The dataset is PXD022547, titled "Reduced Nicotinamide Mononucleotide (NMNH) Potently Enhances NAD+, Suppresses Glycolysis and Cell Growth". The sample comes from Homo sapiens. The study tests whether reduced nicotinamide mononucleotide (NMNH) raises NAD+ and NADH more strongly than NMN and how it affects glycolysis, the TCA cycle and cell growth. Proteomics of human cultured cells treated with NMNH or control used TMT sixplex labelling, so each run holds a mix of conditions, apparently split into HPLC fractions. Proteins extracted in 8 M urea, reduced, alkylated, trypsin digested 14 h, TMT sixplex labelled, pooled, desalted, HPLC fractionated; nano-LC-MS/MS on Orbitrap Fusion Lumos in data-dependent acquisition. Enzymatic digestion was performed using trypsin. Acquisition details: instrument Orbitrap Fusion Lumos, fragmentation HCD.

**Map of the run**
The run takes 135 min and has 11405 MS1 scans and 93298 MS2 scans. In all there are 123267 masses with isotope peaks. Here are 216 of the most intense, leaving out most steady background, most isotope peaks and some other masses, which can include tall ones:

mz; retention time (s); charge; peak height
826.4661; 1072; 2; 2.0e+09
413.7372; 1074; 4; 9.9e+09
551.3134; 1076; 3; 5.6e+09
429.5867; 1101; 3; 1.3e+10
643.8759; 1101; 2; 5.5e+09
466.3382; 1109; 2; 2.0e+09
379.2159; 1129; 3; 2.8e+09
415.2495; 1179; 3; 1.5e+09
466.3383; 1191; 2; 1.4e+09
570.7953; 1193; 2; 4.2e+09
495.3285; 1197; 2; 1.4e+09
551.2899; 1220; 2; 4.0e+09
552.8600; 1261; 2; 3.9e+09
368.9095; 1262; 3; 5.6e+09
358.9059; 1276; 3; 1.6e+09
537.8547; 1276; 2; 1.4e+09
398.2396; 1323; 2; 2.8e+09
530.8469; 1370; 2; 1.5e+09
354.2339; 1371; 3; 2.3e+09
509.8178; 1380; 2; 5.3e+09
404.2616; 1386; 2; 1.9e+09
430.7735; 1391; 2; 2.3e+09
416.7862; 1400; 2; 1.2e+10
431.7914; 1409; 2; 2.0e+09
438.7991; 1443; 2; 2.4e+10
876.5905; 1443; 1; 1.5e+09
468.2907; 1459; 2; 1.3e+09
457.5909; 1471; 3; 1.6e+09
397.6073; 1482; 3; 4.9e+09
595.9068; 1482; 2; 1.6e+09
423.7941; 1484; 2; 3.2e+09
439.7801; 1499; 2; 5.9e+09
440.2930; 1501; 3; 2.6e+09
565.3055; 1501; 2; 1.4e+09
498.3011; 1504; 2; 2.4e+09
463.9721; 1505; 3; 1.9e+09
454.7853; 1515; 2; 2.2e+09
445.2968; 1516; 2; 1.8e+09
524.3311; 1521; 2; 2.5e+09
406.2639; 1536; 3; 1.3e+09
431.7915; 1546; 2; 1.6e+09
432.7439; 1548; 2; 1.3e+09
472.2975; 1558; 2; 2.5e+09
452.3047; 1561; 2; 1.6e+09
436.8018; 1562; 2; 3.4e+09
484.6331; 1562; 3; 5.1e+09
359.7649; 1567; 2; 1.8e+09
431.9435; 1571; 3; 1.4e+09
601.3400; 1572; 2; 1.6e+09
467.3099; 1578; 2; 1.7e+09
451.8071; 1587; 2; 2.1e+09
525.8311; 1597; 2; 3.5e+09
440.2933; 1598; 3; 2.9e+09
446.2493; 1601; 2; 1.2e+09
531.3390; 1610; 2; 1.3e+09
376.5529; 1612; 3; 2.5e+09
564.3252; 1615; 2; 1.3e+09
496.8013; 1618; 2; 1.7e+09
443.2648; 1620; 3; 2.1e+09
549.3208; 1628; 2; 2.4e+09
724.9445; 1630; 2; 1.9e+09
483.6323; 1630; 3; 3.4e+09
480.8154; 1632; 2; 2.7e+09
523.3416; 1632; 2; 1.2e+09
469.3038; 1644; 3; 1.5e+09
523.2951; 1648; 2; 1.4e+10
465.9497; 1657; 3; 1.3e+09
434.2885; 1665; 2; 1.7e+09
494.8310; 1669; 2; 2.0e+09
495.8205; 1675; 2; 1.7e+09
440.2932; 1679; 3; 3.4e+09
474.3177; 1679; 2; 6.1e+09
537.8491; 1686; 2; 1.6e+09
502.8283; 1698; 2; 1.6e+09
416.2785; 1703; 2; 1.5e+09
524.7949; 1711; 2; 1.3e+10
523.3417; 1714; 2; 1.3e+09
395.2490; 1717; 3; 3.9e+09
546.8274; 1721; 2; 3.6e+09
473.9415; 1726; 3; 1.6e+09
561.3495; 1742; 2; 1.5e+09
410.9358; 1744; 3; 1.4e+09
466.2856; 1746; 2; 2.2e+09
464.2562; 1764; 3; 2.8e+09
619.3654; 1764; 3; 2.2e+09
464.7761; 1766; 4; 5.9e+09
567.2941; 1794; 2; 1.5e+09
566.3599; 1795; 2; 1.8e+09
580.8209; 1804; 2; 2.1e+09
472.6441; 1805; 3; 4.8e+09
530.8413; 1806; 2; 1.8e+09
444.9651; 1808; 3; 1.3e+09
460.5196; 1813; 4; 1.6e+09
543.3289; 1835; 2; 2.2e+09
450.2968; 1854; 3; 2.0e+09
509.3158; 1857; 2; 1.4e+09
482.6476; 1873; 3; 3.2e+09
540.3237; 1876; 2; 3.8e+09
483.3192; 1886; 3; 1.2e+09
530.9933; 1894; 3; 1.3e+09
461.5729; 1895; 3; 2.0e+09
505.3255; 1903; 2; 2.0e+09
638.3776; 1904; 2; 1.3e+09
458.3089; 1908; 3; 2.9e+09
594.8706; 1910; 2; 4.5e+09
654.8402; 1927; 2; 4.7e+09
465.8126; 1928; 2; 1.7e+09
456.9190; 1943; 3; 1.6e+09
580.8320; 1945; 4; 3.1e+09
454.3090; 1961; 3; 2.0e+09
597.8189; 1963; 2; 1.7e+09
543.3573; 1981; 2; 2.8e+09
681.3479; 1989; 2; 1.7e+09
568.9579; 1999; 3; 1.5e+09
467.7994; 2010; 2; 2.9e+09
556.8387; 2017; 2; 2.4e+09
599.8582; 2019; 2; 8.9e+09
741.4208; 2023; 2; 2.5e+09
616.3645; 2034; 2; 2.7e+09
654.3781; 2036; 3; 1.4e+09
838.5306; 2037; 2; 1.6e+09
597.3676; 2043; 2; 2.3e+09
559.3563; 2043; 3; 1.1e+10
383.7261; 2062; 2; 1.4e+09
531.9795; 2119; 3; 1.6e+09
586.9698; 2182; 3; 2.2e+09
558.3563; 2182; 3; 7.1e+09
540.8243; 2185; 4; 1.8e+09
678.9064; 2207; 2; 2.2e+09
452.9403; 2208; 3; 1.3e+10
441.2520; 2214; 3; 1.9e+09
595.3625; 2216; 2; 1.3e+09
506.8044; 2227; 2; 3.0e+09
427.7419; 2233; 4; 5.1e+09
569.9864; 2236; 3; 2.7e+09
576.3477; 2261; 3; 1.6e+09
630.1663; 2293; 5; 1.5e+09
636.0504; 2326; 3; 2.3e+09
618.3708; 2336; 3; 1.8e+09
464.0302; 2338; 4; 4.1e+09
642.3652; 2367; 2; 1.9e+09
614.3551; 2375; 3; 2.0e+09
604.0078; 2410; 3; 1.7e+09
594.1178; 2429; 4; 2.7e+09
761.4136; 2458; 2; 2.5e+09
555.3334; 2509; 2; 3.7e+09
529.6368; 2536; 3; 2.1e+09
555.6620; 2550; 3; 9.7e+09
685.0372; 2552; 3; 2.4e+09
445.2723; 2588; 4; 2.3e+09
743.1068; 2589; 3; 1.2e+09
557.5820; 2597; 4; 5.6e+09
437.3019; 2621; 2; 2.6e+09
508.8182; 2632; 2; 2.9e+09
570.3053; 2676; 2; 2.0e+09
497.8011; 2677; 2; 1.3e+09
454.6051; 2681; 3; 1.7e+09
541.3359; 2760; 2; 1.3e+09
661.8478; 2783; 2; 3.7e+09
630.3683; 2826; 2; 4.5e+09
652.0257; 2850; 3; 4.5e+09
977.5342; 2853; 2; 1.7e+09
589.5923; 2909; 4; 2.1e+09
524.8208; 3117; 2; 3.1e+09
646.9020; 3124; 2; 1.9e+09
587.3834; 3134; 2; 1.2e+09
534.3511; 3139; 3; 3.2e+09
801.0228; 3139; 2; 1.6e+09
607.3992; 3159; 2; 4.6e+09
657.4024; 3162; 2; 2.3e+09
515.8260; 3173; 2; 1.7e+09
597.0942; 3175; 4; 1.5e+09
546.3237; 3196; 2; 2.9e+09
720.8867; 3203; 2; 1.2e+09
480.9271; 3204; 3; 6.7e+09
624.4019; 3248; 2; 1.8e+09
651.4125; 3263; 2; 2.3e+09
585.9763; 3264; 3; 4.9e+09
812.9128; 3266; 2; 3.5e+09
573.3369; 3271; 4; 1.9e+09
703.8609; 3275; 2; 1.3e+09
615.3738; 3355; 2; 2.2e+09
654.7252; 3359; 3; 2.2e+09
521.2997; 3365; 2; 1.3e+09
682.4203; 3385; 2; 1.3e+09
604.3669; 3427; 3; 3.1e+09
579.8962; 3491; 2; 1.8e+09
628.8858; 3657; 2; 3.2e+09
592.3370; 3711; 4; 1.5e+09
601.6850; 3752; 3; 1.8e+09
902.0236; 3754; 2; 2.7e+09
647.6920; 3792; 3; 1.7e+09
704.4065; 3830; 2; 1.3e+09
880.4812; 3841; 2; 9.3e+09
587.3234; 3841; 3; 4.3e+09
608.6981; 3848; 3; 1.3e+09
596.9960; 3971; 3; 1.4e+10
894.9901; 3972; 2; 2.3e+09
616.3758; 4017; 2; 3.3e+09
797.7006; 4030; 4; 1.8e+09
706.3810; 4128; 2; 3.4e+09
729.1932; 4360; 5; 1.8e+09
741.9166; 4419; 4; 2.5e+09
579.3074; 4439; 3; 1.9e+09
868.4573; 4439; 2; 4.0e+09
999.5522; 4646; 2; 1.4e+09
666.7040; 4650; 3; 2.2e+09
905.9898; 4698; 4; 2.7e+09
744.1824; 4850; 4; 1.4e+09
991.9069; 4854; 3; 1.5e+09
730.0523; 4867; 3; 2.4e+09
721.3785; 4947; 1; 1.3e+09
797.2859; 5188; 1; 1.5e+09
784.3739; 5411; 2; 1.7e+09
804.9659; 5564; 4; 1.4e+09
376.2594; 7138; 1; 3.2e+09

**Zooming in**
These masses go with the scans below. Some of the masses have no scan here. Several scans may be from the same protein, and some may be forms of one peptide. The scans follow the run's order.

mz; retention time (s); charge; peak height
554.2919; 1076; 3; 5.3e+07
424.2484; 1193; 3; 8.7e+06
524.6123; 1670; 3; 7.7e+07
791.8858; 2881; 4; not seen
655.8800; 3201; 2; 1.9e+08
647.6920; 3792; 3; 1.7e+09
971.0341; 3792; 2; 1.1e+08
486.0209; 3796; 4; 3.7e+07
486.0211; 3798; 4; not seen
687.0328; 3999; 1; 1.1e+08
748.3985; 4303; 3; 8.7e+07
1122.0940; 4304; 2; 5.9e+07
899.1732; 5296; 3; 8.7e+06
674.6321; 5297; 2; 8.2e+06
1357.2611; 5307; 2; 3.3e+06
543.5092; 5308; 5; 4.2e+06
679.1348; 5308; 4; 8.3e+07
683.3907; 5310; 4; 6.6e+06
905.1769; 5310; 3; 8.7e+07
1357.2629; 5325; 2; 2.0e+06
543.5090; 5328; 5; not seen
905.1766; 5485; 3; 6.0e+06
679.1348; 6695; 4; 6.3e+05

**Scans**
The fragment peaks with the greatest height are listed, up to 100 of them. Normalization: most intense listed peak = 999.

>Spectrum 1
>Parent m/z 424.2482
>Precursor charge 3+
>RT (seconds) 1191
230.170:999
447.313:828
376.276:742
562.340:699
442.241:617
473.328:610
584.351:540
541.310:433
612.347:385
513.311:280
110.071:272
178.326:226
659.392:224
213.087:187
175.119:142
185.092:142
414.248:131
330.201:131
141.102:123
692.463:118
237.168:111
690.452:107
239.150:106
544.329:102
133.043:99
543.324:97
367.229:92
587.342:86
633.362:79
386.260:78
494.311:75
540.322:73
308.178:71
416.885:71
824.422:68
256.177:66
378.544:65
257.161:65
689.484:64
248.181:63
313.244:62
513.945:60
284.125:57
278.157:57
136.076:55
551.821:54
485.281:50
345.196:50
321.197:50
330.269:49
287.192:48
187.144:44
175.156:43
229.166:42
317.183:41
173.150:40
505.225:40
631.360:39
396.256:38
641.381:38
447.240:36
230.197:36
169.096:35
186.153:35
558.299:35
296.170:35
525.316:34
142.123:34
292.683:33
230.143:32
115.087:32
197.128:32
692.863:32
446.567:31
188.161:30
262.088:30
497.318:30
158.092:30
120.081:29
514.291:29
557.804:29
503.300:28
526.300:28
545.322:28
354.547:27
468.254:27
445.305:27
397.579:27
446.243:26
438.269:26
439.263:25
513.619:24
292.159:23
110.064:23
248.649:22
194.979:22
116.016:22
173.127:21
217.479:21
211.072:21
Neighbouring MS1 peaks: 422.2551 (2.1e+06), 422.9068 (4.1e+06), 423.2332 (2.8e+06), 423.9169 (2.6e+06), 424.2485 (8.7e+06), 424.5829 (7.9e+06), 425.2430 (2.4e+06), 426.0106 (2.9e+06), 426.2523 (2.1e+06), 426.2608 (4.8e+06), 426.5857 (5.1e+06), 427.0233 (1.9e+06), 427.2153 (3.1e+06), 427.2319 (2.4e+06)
Matched peaks:
376.28 y1
447.31 y2
562.34 y3
659.39 y4
330.20 y4²⁺
256.18 b2
442.24 b4
541.31 b5
612.35 b6
824.42 b8
544.33 y3-H2O
641.38 y4-H2O
321.20 y4-H2O²⁺
239.15 b2-NH3
120.08 b2-NH3²⁺
296.17 b3-NH3
414.25 a4
513.31 a5
584.35 a6
284.13 int. APD
230.17 cleaved tag
ID: VRGEVAPDAK[TMT6plex] (prob. 0.99)

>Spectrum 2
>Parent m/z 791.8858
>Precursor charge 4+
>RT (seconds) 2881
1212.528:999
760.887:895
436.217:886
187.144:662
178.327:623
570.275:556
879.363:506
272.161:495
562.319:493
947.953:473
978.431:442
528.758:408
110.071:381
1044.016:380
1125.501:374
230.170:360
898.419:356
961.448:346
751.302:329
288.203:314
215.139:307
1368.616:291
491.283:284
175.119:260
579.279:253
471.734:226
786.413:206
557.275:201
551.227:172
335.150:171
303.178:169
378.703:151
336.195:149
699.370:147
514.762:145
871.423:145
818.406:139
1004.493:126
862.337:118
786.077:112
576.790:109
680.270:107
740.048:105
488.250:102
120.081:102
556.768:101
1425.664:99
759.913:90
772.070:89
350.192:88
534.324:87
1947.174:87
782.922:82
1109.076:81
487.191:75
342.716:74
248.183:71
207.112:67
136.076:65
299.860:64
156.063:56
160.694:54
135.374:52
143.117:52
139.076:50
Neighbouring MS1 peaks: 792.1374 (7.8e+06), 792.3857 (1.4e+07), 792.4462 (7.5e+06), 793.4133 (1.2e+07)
Matched peaks:
175.12 y1
303.18 y2
961.45 y9
760.89 y12²⁺
818.41 y13²⁺
898.42 y14²⁺
947.95 y15²⁺
1004.49 y16²⁺
491.28 b2
562.32 b3
699.37 b4
350.19 b4²⁺
378.70 b5²⁺
871.42 b6
436.22 b6²⁺
471.73 b7²⁺
528.76 b8²⁺
579.28 b9²⁺
570.28 b9-H2O²⁺
534.32 a3
187.14 int. TI-CO
215.14 int. TI
110.07 imm. H
120.08 imm. F
230.17 cleaved tag
ID: [TMT6plex]-FNAHGDANTIVC[Carbamidomethyl]N[Deamidated]SK[TMT6plex]DGGAWGTEQR (prob. 0.99)

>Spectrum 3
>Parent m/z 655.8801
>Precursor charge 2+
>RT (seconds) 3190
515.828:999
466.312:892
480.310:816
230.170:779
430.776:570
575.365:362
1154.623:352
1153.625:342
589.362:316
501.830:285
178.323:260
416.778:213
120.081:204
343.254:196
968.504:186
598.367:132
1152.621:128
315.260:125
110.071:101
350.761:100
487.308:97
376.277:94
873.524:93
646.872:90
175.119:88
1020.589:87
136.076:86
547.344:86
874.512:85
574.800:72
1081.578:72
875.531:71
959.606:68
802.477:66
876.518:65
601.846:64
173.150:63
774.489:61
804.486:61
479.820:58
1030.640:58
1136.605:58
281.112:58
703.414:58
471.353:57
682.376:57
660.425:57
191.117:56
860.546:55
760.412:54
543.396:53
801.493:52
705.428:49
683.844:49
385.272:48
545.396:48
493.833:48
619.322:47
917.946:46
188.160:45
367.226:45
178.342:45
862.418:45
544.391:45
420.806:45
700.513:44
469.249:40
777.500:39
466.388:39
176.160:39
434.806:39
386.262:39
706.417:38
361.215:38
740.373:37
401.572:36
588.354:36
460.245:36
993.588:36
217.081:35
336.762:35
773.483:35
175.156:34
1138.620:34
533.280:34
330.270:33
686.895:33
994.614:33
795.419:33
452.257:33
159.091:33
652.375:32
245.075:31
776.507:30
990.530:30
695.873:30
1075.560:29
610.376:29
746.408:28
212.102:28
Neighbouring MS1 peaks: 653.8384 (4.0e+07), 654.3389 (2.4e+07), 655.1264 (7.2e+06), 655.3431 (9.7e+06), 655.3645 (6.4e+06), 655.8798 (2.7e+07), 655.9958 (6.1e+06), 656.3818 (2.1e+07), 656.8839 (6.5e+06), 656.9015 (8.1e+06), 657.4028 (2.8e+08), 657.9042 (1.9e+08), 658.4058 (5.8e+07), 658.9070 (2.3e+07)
Matched peaks:
281.11 y2
968.50 y6
343.25 b1
700.51 b2
860.55 b3
959.61 b4
480.31 b4²⁺
1030.64 b5
515.83 b5²⁺
589.36 b6²⁺
315.26 a1
646.87 precursor-H2O²⁺
120.08 imm. F
230.17 cleaved tag
ID: [TMT6plex]-IK[TMT6plex]C[Carbamidomethyl]VAFD (prob. 0.85)

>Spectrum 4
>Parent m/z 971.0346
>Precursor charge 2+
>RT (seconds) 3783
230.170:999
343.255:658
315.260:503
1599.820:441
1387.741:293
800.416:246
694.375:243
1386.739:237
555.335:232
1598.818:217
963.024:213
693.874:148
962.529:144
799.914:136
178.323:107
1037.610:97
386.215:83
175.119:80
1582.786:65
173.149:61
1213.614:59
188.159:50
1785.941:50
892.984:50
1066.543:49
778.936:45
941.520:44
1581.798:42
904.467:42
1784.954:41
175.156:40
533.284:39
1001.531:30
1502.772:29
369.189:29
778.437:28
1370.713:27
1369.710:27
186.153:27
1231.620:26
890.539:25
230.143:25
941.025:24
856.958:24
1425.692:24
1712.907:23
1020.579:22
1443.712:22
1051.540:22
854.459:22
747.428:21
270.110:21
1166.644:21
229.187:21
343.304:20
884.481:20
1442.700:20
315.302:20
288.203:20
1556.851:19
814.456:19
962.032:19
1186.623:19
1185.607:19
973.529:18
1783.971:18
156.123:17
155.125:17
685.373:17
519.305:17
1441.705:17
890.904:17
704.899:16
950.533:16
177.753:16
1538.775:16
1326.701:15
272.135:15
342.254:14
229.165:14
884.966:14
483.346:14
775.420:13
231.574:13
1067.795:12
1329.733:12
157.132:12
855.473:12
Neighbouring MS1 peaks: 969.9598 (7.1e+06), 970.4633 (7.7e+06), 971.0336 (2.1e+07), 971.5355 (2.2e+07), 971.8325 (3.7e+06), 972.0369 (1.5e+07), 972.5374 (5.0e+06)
Matched peaks:
175.12 y1
386.22 y3
533.28 y4
890.54 y5
1037.61 y6
519.31 y6²⁺
1166.64 y7
1386.74 y9
693.87 y9²⁺
1598.82 y11
799.91 y11²⁺
343.26 b1
555.34 b3
775.42 b5
904.47 b6
1051.54 b7
704.90 b8²⁺
778.44 b9²⁺
272.14 y2-NH3
369.19 y3-NH3
1020.58 y6-NH3
1369.71 y9-NH3
1581.80 y11-NH3
315.26 a1
747.43 a5
962.03 precursor-H2O²⁺
962.53 precursor-NH3²⁺
270.11 int. PDG
230.17 cleaved tag
694.38 y9²⁺+i
778.94 b9²⁺+i
800.42 y11²⁺+i
963.02 precursor-NH3²⁺+i
1370.71 y9-NH3+i
1387.74 y9+i
ID: [TMT6plex]-LPDGYEFK[TMT6plex]FPNR (prob. 0.99)

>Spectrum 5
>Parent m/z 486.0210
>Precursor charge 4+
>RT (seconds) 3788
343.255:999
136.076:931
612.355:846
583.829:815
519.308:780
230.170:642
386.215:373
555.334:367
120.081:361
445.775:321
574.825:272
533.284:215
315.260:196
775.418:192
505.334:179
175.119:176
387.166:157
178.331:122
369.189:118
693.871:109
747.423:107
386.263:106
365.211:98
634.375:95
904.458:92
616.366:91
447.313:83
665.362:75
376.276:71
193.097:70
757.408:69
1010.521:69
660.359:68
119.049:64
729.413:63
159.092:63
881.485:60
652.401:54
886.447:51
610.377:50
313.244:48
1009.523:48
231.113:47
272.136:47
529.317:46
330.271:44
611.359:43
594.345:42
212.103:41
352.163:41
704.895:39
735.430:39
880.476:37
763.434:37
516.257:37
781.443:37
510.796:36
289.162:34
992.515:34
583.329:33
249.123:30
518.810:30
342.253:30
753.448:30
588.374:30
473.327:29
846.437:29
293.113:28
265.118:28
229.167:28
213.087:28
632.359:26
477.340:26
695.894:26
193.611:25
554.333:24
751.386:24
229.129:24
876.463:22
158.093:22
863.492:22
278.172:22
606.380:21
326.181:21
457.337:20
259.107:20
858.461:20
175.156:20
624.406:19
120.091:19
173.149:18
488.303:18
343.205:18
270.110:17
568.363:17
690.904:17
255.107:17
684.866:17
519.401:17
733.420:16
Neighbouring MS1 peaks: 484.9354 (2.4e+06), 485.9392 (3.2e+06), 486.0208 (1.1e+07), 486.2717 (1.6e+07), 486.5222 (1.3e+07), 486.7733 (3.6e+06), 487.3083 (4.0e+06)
Same neutral mass as scan 4, at another charge and at about the same time. Recurring here: scan 4's b5, b6, b8²⁺, y1, y3, y4, y6²⁺ and y9²⁺.
Matched peaks:
175.12 y1
289.16 y2
386.22 y3
193.61 y3²⁺
533.28 y4
445.78 y5²⁺
519.31 y6²⁺
583.83 y7²⁺
665.36 y8²⁺
693.87 y9²⁺
751.39 y10²⁺
343.26 b1
555.33 b3
612.36 b4
775.42 b5
904.46 b6
704.90 b8²⁺
158.09 y1-NH3
272.14 y2-NH3
369.19 y3-NH3
516.26 y4-NH3
510.80 y6-NH3²⁺
574.83 y7-H2O²⁺
684.87 y9-H2O²⁺
594.35 b4-H2O
757.41 b5-H2O
886.45 b6-H2O
695.89 b8-H2O²⁺
315.26 a1
747.42 a5
876.46 a6
212.10 int. PN
213.09 int. PD
265.12 int. YE-CO
270.11 int. PDG
293.11 int. YE
477.34 int. FK[TMT6plex]-CO
505.33 int. FK[TMT6plex]
616.37 int. EFK[TMT6plex]-H2O
634.38 int. EFK[TMT6plex]
652.40 int. FK[TMT6plex]F
781.44 int. EFK[TMT6plex]F
120.08 imm. F
136.08 imm. Y
230.17 cleaved tag
ID: [TMT6plex]-LPDGYEFK[TMT6plex]FPNR (prob. 0.99)

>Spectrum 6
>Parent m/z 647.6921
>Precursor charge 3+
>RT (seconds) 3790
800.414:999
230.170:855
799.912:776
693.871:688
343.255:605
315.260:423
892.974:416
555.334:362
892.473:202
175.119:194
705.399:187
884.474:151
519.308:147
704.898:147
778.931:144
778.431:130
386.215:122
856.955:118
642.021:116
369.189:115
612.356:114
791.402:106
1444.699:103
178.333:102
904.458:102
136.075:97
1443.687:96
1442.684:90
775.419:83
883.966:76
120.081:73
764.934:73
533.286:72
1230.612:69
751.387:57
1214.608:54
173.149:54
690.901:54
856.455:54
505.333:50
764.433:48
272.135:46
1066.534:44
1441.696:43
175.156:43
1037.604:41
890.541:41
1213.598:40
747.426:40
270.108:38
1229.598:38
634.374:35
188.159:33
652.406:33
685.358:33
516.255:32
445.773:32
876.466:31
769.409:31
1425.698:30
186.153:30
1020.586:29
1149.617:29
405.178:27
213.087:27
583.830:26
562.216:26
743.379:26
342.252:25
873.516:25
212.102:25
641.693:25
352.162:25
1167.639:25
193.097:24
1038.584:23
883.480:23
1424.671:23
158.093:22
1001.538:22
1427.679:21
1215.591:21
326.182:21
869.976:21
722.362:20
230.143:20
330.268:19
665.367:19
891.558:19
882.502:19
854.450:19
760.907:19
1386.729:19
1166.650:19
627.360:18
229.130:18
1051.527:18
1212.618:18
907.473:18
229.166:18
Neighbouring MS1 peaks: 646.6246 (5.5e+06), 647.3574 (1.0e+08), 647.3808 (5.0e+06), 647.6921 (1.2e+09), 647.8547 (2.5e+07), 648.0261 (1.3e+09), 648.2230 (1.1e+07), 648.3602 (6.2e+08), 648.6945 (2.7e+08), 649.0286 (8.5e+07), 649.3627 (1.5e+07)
The same neutral mass as scan 4, in a different charge state and at about the same time. The peaks in common include that scan's y4, y5, y6, y6²⁺, y7, y9, y9²⁺ and y11²⁺.
Matched peaks:
175.12 y1
386.22 y3
533.29 y4
890.54 y5
445.77 y5²⁺
1037.60 y6
519.31 y6²⁺
1166.65 y7
583.83 y7²⁺
665.37 y8²⁺
1386.73 y9
693.87 y9²⁺
751.39 y10²⁺
799.91 y11²⁺
343.26 b1
555.33 b3
612.36 b4
775.42 b5
904.46 b6
1051.53 b7
704.90 b8²⁺
778.43 b9²⁺
158.09 y1-NH3
272.14 y2-NH3
369.19 y3-NH3
516.26 y4-NH3
873.52 y5-NH3
1020.59 y6-NH3
1149.62 y7-NH3
685.36 y9-NH3²⁺
791.40 y11-NH3²⁺
315.26 a1
747.43 a5
876.47 a6
641.69 precursor-H2O³⁺
642.02 precursor-NH3³⁺
212.10 int. PN
213.09 int. PD
270.11 int. PDG
505.33 int. FK[TMT6plex]
562.22 int. PDGYE
634.37 int. EFK[TMT6plex]
652.41 int. FK[TMT6plex]F
120.08 imm. F
136.08 imm. Y
230.17 cleaved tag
705.40 b8²⁺+i
778.93 b9²⁺+i
800.41 y11²⁺+i
ID: [TMT6plex]-LPDGYEFK[TMT6plex]FPNR (prob. 0.99)

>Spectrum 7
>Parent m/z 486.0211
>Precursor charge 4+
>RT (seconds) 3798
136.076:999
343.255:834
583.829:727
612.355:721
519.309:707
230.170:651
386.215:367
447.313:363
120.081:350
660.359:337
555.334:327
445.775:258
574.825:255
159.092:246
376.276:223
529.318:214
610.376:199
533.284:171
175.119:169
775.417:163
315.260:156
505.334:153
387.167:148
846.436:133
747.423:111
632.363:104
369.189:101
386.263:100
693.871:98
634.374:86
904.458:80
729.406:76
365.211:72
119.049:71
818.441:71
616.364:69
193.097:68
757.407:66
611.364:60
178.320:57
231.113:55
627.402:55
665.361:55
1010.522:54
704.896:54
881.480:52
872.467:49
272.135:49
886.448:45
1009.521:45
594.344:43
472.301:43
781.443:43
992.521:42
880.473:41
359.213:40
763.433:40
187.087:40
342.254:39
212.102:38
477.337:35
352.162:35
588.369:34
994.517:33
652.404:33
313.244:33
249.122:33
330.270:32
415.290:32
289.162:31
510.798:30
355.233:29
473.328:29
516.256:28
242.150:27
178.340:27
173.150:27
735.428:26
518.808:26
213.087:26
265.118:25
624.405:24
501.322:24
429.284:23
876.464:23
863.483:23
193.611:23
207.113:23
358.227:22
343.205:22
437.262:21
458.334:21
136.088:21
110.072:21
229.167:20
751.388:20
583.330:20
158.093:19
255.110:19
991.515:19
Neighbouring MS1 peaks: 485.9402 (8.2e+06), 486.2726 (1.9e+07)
The same precursor as scan 5 and at about the same time. The peaks in common include scan 5's y3²⁺, y4, y5²⁺, y6²⁺, y7²⁺, y8²⁺, y9²⁺ and y10²⁺.
Matched peaks:
175.12 y1
289.16 y2
386.22 y3
193.61 y3²⁺
533.28 y4
445.78 y5²⁺
519.31 y6²⁺
583.83 y7²⁺
665.36 y8²⁺
693.87 y9²⁺
751.39 y10²⁺
343.26 b1
555.33 b3
612.36 b4
775.42 b5
904.46 b6
704.90 b8²⁺
158.09 y1-NH3
272.14 y2-NH3
369.19 y3-NH3
516.26 y4-NH3
437.26 y5-NH3²⁺
510.80 y6-NH3²⁺
574.83 y7-H2O²⁺
594.34 b4-H2O
757.41 b5-H2O
886.45 b6-H2O
818.44 b10-NH3²⁺
315.26 a1
747.42 a5
876.46 a6
212.10 int. PN
213.09 int. PD
477.34 int. FK[TMT6plex]-CO
505.33 int. FK[TMT6plex]
616.36 int. EFK[TMT6plex]-H2O
634.37 int. EFK[TMT6plex]
652.40 int. FK[TMT6plex]F
781.44 int. EFK[TMT6plex]F
120.08 imm. F
136.08 imm. Y
230.17 cleaved tag
ID: [TMT6plex]-LPDGYEFK[TMT6plex]FPNR (prob. 0.99)

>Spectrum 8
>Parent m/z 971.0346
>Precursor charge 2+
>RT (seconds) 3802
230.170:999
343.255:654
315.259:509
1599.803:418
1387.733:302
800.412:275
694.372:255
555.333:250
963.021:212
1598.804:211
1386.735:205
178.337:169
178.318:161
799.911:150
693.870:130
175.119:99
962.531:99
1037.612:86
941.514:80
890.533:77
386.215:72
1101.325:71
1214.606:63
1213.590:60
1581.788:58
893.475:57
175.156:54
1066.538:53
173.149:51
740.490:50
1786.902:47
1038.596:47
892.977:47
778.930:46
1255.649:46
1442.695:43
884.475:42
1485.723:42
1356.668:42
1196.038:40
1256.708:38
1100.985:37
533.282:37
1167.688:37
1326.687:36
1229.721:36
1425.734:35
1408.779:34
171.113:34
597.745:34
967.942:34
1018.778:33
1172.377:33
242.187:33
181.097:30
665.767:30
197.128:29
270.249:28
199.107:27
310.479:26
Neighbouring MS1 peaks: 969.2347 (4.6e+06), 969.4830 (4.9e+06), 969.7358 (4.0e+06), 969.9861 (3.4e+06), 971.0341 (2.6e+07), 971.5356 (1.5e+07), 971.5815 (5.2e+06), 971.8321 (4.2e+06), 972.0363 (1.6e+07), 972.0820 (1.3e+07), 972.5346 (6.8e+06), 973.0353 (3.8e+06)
The same precursor as scan 4 and at about the same time. Shared peaks include scan 4's y3, y4, y5, y6, y9, y9²⁺, y11 and y11²⁺.
Matched peaks:
175.12 y1
386.22 y3
533.28 y4
890.53 y5
1037.61 y6
1386.74 y9
693.87 y9²⁺
1598.80 y11
799.91 y11²⁺
343.26 b1
555.33 b3
1408.78 b8
1581.79 y11-NH3
315.26 a1
962.53 precursor-NH3²⁺
230.17 cleaved tag
800.41 y11²⁺+i
1387.73 y9+i
ID: [TMT6plex]-LPDGYEFK[TMT6plex]FPNR (prob. 0.99)

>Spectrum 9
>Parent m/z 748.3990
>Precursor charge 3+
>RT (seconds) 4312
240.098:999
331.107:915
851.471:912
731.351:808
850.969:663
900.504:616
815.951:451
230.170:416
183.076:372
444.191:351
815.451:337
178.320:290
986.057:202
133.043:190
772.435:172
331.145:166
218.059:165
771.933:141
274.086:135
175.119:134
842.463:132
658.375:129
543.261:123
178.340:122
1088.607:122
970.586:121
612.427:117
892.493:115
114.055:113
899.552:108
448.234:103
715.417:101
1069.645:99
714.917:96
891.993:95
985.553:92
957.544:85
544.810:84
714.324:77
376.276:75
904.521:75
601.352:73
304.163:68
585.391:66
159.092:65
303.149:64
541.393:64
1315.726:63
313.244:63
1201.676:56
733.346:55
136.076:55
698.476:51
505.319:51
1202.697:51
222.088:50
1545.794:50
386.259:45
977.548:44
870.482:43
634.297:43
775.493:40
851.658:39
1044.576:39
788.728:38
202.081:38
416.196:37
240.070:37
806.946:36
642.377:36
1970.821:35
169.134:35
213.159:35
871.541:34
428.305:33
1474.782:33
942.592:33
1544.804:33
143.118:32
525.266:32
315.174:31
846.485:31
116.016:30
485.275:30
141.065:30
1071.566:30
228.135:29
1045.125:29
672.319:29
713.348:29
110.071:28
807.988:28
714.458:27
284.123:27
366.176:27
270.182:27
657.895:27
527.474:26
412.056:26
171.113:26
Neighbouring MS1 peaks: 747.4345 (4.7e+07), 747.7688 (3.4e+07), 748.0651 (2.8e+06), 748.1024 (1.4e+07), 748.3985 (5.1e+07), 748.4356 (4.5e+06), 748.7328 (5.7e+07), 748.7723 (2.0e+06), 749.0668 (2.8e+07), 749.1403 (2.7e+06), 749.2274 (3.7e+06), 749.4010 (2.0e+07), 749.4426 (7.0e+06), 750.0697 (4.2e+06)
Matched peaks:
175.12 y1
448.23 y3
634.30 y5
731.35 y6
366.18 y6²⁺
1088.61 y7
544.81 y7²⁺
601.35 y8²⁺
1315.73 y9
658.38 y9²⁺
714.92 y10²⁺
771.93 y11²⁺
815.45 y12²⁺
850.97 y13²⁺
900.50 y14²⁺
985.55 y16²⁺
114.06 b1
274.09 b2
331.11 b3
444.19 b4
543.26 b5
713.35 y6-H2O
714.32 y6-NH3
806.95 y12-NH3²⁺
842.46 y13-NH3²⁺
891.99 y14-NH3²⁺
416.20 a4
143.12 int. GL-CO
171.11 int. GL
202.08 int. SN
213.16 int. LV
218.06 int. C[Carbamidomethyl]G
228.14 int. NL
270.18 int. GLV
284.12 int. PGE
331.15 int. C[Carbamidomethyl]GL
585.39 int. NLK[TMT6plex]
698.48 int. LNLK[TMT6plex]
133.04 imm. C(cam)
230.17 cleaved tag
715.42 y10²⁺+i
772.44 y11²⁺+i
815.95 y12²⁺+i
851.47 y13²⁺+i
892.49 y14-NH3²⁺+i
986.06 y16²⁺+i
ID: [Acetyl]-AC[Carbamidomethyl]GLVASNLNLK[TMT6plex]PGEC[Carbamidomethyl]LR (prob. 0.99)

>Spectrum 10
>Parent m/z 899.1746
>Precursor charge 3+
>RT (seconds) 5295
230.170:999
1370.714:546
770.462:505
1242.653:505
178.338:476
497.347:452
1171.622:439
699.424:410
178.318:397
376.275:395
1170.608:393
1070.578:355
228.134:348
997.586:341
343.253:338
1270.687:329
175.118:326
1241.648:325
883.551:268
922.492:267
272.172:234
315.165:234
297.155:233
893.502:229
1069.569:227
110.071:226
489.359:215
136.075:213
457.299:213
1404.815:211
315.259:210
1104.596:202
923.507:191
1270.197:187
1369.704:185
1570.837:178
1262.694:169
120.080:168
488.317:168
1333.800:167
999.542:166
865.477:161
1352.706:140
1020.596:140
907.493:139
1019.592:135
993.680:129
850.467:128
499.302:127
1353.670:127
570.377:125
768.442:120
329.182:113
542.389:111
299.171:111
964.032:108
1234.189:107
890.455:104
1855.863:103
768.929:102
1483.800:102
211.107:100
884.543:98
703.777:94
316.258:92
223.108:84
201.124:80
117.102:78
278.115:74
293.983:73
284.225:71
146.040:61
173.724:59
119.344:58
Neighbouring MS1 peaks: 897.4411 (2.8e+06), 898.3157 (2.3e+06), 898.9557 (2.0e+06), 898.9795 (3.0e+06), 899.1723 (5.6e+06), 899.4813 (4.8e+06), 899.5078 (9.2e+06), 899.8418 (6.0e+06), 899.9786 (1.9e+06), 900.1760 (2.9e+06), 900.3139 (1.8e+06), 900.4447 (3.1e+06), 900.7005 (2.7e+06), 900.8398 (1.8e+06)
Matched peaks:
376.28 y1
489.36 y2
993.68 y4
497.35 y4²⁺
1333.80 y8
1404.82 y9
768.44 y10²⁺
343.25 b1
457.30 b2
570.38 b3
699.42 b4
770.46 b5
883.55 b6
997.59 b7
315.26 a1
542.39 a3
893.50 precursor-NH3³⁺
299.17 int. AIN
120.08 imm. F
136.08 imm. Y
230.17 cleaved tag
ID: [TMT6plex]-LNLEAINYMAAD[Dehydrated]GDFK[TMT6plex]IK[TMT6plex] (prob. 0.45); or [TMT6plex]-LNLEAINYMAADGD[Dehydrated]FK[TMT6plex]IK[TMT6plex] (prob. 0.45)
Same sequence; the site is what is uncertain.

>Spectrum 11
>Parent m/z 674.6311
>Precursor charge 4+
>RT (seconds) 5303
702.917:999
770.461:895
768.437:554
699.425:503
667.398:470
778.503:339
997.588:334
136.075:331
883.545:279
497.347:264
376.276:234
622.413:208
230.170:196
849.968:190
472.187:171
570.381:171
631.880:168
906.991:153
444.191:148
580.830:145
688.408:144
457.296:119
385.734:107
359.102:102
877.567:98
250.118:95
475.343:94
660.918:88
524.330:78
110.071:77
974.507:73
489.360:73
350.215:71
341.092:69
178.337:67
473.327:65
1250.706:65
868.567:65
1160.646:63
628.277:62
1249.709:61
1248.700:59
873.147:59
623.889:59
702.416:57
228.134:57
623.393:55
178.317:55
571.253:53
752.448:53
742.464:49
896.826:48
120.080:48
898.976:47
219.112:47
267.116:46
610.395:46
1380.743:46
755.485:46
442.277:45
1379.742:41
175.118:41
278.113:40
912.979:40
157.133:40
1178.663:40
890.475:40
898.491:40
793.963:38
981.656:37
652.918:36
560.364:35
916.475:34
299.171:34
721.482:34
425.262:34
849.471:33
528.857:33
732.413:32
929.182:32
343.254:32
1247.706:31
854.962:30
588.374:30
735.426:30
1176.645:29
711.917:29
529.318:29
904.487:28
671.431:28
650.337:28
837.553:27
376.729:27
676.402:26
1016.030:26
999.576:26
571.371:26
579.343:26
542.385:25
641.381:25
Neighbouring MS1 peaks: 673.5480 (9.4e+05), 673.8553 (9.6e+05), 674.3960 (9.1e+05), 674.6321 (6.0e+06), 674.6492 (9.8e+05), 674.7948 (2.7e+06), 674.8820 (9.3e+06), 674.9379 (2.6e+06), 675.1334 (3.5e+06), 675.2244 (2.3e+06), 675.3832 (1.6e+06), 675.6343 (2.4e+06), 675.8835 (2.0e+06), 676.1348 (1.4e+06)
Matched peaks: -
ID: unidentified

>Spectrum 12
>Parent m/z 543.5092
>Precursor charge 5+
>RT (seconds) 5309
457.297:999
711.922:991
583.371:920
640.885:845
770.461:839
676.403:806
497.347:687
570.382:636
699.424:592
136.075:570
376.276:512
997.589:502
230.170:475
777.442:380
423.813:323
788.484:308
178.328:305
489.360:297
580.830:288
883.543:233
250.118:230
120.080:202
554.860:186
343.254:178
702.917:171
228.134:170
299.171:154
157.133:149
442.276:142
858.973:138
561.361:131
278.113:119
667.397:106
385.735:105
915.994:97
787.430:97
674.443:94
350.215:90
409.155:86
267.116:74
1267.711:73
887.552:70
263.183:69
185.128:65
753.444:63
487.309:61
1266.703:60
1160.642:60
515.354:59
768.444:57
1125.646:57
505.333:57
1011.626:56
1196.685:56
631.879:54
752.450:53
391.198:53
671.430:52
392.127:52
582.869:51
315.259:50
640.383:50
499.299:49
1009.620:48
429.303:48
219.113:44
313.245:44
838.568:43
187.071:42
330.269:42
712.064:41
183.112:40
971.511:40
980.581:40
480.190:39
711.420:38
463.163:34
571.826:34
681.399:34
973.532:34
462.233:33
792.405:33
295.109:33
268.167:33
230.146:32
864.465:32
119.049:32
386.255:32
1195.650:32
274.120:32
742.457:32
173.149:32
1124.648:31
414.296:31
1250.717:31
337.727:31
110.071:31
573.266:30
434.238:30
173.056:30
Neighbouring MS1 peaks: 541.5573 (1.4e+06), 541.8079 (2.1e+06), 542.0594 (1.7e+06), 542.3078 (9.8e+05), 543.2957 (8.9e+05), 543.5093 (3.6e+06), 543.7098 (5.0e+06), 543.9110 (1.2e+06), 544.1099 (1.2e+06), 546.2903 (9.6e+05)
Matched peaks:
376.28 y1
489.36 y2
423.81 y3²⁺
497.35 y4²⁺
554.86 y5²⁺
583.37 y6²⁺
640.89 y7²⁺
676.40 y8²⁺
711.92 y9²⁺
777.44 y10²⁺
858.97 y11²⁺
915.99 y12²⁺
343.25 b1
457.30 b2
570.38 b3
699.42 b4
770.46 b5
883.54 b6
997.59 b7
1160.64 b8
631.88 y7-H2O²⁺
667.40 y8-H2O²⁺
702.92 y9-H2O²⁺
768.44 y10-H2O²⁺
752.45 b5-H2O
315.26 a1
429.30 a2
671.43 a4
157.13 int. AI-CO
173.06 int. DG
185.13 int. AI
187.07 int. AD
228.13 int. NL
250.12 int. NY-CO
267.12 int. YM-CO
274.12 int. MAA
278.11 int. NY
295.11 int. YM
299.17 int. AIN
391.20 int. INY
409.16 int. NYM
462.23 int. AINY
480.19 int. NYMA
505.33 int. FK[TMT6plex]
120.08 imm. F
136.08 imm. Y
230.17 cleaved tag
ID: [TMT6plex]-LNLEAINYMAADGDFK[TMT6plex]IK[TMT6plex] (prob. 0.99)

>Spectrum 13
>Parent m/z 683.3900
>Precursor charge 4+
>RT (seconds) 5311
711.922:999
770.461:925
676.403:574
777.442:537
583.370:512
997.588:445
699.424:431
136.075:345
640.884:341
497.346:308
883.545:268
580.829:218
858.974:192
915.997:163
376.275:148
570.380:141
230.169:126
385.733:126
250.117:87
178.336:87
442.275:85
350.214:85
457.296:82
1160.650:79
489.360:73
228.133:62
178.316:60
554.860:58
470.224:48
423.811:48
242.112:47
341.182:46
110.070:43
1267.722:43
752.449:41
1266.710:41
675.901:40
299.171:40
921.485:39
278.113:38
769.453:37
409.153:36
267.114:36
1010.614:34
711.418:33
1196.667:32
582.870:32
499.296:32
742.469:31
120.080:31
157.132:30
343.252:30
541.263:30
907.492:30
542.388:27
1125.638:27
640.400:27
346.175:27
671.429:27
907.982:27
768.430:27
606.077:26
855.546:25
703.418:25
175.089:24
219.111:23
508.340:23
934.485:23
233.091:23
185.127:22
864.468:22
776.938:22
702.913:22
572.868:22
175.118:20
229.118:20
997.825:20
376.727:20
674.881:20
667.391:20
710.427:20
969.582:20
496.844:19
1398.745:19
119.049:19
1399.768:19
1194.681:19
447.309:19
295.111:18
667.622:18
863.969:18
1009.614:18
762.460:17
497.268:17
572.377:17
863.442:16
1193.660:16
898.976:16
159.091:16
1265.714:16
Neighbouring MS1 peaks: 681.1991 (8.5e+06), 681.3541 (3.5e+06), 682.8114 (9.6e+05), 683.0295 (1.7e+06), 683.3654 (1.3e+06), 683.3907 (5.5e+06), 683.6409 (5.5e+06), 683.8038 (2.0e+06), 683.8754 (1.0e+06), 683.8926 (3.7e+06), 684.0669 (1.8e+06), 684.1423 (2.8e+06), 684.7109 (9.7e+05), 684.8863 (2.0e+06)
Matched peaks:
376.28 y1
489.36 y2
423.81 y3²⁺
497.35 y4²⁺
554.86 y5²⁺
583.37 y6²⁺
640.88 y7²⁺
676.40 y8²⁺
711.92 y9²⁺
343.25 b1
457.30 b2
570.38 b3
699.42 b4
770.46 b5
883.55 b6
997.59 b7
1160.65 b8
667.39 y8-H2O²⁺
702.91 y9-H2O²⁺
752.45 b5-H2O
542.39 a3
671.43 a4
742.47 a5
855.55 a6
157.13 int. AI-CO
185.13 int. AI
228.13 int. NL
250.12 int. NY-CO
278.11 int. NY
299.17 int. AIN
120.08 imm. F
136.08 imm. Y
230.17 cleaved tag
703.42 y9-H2O²⁺+i
ID: [TMT6plex]-LNLEAINYM[Oxidation]AADGDFK[TMT6plex]IK[TMT6plex] isolated at M+1 (prob. 0.90)

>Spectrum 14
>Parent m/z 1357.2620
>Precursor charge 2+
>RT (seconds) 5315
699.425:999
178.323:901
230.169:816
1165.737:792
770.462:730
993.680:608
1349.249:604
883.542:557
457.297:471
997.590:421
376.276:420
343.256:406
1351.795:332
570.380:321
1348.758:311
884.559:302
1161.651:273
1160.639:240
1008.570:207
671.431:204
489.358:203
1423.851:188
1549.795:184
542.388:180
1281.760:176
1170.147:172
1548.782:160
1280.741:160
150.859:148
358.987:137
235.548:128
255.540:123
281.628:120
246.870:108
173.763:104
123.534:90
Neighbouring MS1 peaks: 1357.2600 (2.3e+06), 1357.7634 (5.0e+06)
The same neutral mass as scan 12, at another charge and at about the same time. Recurring here: scan 12's b3, b4, b5, b6, b7, b8, y1 and y2.
Matched peaks:
376.28 y1
489.36 y2
993.68 y4
1165.74 y6
1280.74 y7
1351.80 y8
343.26 b1
457.30 b2
570.38 b3
699.43 b4
770.46 b5
883.54 b6
997.59 b7
1160.64 b8
1548.78 b12
542.39 a3
671.43 a4
1348.76 precursor-NH3²⁺
230.17 cleaved tag
1161.65 b8+i
1349.25 precursor-NH3²⁺+i
1549.80 b12+i
ID: [TMT6plex]-LNLEAINYMAADGDFK[TMT6plex]IK[TMT6plex] (prob. 0.99)

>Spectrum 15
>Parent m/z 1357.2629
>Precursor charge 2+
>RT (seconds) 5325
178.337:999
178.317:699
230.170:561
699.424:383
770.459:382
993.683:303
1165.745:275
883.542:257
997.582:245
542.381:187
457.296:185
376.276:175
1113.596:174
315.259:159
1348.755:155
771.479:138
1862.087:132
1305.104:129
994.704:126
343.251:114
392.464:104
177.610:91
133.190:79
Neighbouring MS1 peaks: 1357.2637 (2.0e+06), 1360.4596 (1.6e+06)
Same neutral mass as scan 12, in a different charge state and at about the same time. Recurring here: that scan's b1, b2, b4, b5, b6, b7 and y1.
Matched peaks:
376.28 y1
993.68 y4
1165.75 y6
343.25 b1
457.30 b2
699.42 b4
770.46 b5
883.54 b6
997.58 b7
315.26 a1
542.38 a3
1348.76 precursor-NH3²⁺
230.17 cleaved tag
ID: [TMT6plex]-LNLEAINYMAADGDFK[TMT6plex]IK[TMT6plex] (prob. 0.99)

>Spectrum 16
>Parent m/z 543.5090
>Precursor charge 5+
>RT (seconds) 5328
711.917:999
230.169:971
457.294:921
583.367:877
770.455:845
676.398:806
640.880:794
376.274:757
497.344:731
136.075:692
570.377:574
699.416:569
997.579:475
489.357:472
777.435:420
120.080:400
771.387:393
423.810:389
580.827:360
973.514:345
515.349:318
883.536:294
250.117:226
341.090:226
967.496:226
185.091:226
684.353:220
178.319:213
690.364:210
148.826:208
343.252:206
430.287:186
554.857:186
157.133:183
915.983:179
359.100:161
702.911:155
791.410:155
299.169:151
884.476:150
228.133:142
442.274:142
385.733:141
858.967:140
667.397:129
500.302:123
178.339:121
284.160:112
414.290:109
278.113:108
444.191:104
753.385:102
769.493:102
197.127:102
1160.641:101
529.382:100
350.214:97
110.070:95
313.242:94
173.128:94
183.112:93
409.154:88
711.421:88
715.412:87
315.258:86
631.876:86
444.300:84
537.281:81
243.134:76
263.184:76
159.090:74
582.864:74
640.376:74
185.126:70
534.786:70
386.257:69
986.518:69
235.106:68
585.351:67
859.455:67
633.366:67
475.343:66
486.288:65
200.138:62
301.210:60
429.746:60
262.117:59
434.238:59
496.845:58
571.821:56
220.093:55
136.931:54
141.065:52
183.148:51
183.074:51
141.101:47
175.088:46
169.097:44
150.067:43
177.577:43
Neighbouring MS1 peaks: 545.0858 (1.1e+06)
Same neutral mass as scan 14, at another charge and at about the same time. The peaks in common include scan 14's b3, b4, b5, b6, b7, b8, y1 and y2.
Matched peaks:
376.27 y1
489.36 y2
423.81 y3²⁺
497.34 y4²⁺
554.86 y5²⁺
583.37 y6²⁺
640.88 y7²⁺
676.40 y8²⁺
711.92 y9²⁺
777.44 y10²⁺
858.97 y11²⁺
915.98 y12²⁺
343.25 b1
457.29 b2
570.38 b3
699.42 b4
770.46 b5
883.54 b6
997.58 b7
1160.64 b8
631.88 y7-H2O²⁺
667.40 y8-H2O²⁺
702.91 y9-H2O²⁺
315.26 a1
157.13 int. AI-CO
185.13 int. AI
200.14 int. NL-CO
228.13 int. NL
243.13 int. LE
250.12 int. NY-CO
278.11 int. NY
299.17 int. AIN
409.15 int. NYM
120.08 imm. F
136.08 imm. Y
230.17 cleaved tag
ID: [TMT6plex]-LNLEAINYMAADGDFK[TMT6plex]IK[TMT6plex] (prob. 0.99)

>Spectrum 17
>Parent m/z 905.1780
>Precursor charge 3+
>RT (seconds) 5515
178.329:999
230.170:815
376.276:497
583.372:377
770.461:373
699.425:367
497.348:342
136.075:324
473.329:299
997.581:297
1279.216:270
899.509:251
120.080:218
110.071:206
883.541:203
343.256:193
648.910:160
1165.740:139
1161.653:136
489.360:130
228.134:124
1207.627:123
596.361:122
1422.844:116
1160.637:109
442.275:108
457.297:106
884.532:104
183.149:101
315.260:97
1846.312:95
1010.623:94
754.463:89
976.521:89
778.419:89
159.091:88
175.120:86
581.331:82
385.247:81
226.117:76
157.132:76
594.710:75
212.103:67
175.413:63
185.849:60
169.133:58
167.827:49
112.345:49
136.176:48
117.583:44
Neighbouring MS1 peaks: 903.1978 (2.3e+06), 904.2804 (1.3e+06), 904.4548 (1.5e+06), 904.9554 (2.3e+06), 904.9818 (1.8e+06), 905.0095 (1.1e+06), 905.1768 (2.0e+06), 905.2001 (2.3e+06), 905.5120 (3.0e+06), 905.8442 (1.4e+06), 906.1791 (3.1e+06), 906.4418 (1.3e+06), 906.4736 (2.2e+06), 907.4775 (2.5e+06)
Same neutral mass as scan 15, in a different charge state, but 3 min later. Shared peaks include that scan's b1, b2, b4, b5, b6, b7, y1 and y6.
Matched peaks:
376.28 y1
489.36 y2
497.35 y4²⁺
1165.74 y6
583.37 y6²⁺
1422.84 y9
343.26 b1
457.30 b2
699.43 b4
770.46 b5
883.54 b6
997.58 b7
315.26 a1
899.51 precursor-NH3³⁺
228.13 int. NL
120.08 imm. F
136.08 imm. Y
230.17 cleaved tag
ID: [TMT6plex]-LNLEAINYMAADGDFK[TMT6plex]IK[TMT6plex] (prob. 0.99)

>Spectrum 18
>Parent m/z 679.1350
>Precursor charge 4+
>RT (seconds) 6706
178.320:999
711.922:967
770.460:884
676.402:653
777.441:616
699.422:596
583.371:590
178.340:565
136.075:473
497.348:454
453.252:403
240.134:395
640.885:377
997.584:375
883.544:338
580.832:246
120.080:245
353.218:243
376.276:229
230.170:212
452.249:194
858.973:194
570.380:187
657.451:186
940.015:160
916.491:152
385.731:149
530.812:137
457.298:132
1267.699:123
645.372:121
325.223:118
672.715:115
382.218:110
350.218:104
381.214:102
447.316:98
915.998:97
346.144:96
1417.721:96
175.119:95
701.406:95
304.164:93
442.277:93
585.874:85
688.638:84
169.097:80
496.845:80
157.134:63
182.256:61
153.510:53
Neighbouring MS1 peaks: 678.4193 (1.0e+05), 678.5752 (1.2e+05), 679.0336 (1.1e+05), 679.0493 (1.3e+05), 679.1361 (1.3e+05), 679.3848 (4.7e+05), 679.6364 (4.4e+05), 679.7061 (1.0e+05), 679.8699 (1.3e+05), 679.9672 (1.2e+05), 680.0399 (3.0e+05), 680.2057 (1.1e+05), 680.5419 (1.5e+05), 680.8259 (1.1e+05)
Same neutral mass as scan 15, in a different charge state, but 23 min later. Shared peaks include scan 15's b2, b4, b5, b6, b7 and y1.
Matched peaks:
376.28 y1
497.35 y4²⁺
583.37 y6²⁺
640.89 y7²⁺
676.40 y8²⁺
711.92 y9²⁺
777.44 y10²⁺
858.97 y11²⁺
916.00 y12²⁺
457.30 b2
570.38 b3
699.42 b4
770.46 b5
883.54 b6
997.58 b7
120.08 imm. F
136.08 imm. Y
230.17 cleaved tag
ID: [TMT6plex]-LNLEAINYMAADGDFK[TMT6plex]IK[TMT6plex] (prob. 0.99)

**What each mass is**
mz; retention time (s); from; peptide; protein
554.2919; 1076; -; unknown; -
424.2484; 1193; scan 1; VRGEVAPDAK[TMT6plex]; LGALS1
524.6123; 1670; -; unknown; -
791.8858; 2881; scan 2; [TMT6plex]-FNAHGDANTIVC[Carbamidomethyl]N[Deamidated]SK[TMT6plex]DGGAWGTEQR; LGALS1
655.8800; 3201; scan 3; [TMT6plex]-IK[TMT6plex]C[Carbamidomethyl]VAFD; LGALS1
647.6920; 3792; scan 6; [TMT6plex]-LPDGYEFK[TMT6plex]FPNR; LGALS1
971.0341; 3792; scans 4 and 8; [TMT6plex]-LPDGYEFK[TMT6plex]FPNR; LGALS1
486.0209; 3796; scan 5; [TMT6plex]-LPDGYEFK[TMT6plex]FPNR; LGALS1
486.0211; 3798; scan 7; [TMT6plex]-LPDGYEFK[TMT6plex]FPNR; LGALS1
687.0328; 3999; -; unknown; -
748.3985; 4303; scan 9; [Acetyl]-AC[Carbamidomethyl]GLVASNLNLK[TMT6plex]PGEC[Carbamidomethyl]LR; LGALS1
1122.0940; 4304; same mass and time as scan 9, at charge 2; [Acetyl]-AC[Carbamidomethyl]GLVASNLNLK[TMT6plex]PGEC[Carbamidomethyl]LR; LGALS1
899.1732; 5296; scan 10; [TMT6plex]-LNLEAINYMAAD[Dehydrated]GDFK[TMT6plex]IK[TMT6plex] (site uncertain); LGALS1
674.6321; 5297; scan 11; unknown; -
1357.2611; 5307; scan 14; [TMT6plex]-LNLEAINYMAADGDFK[TMT6plex]IK[TMT6plex]; LGALS1
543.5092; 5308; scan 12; [TMT6plex]-LNLEAINYMAADGDFK[TMT6plex]IK[TMT6plex]; LGALS1
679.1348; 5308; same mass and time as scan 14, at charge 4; [TMT6plex]-LNLEAINYMAADGDFK[TMT6plex]IK[TMT6plex]; LGALS1
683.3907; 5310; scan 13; [TMT6plex]-LNLEAINYM[Oxidation]AADGDFK[TMT6plex]IK[TMT6plex] isolated at M+1; LGALS1
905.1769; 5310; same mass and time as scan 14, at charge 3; [TMT6plex]-LNLEAINYMAADGDFK[TMT6plex]IK[TMT6plex]; LGALS1
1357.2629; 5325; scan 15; [TMT6plex]-LNLEAINYMAADGDFK[TMT6plex]IK[TMT6plex]; LGALS1
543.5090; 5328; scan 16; [TMT6plex]-LNLEAINYMAADGDFK[TMT6plex]IK[TMT6plex]; LGALS1
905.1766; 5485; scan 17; [TMT6plex]-LNLEAINYMAADGDFK[TMT6plex]IK[TMT6plex]; LGALS1
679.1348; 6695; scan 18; [TMT6plex]-LNLEAINYMAADGDFK[TMT6plex]IK[TMT6plex]; LGALS1

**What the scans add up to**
- Scans 1, 2, 3, 4, 5, 6, 7, 8, 9, 10, 12, 13, 14, 15, 16, 17 and 18: 6 peptides of Galectin-1 (LGALS1, P09382). These scans cover residues 2-29, 50-74 and 101-135 of its 135 residues.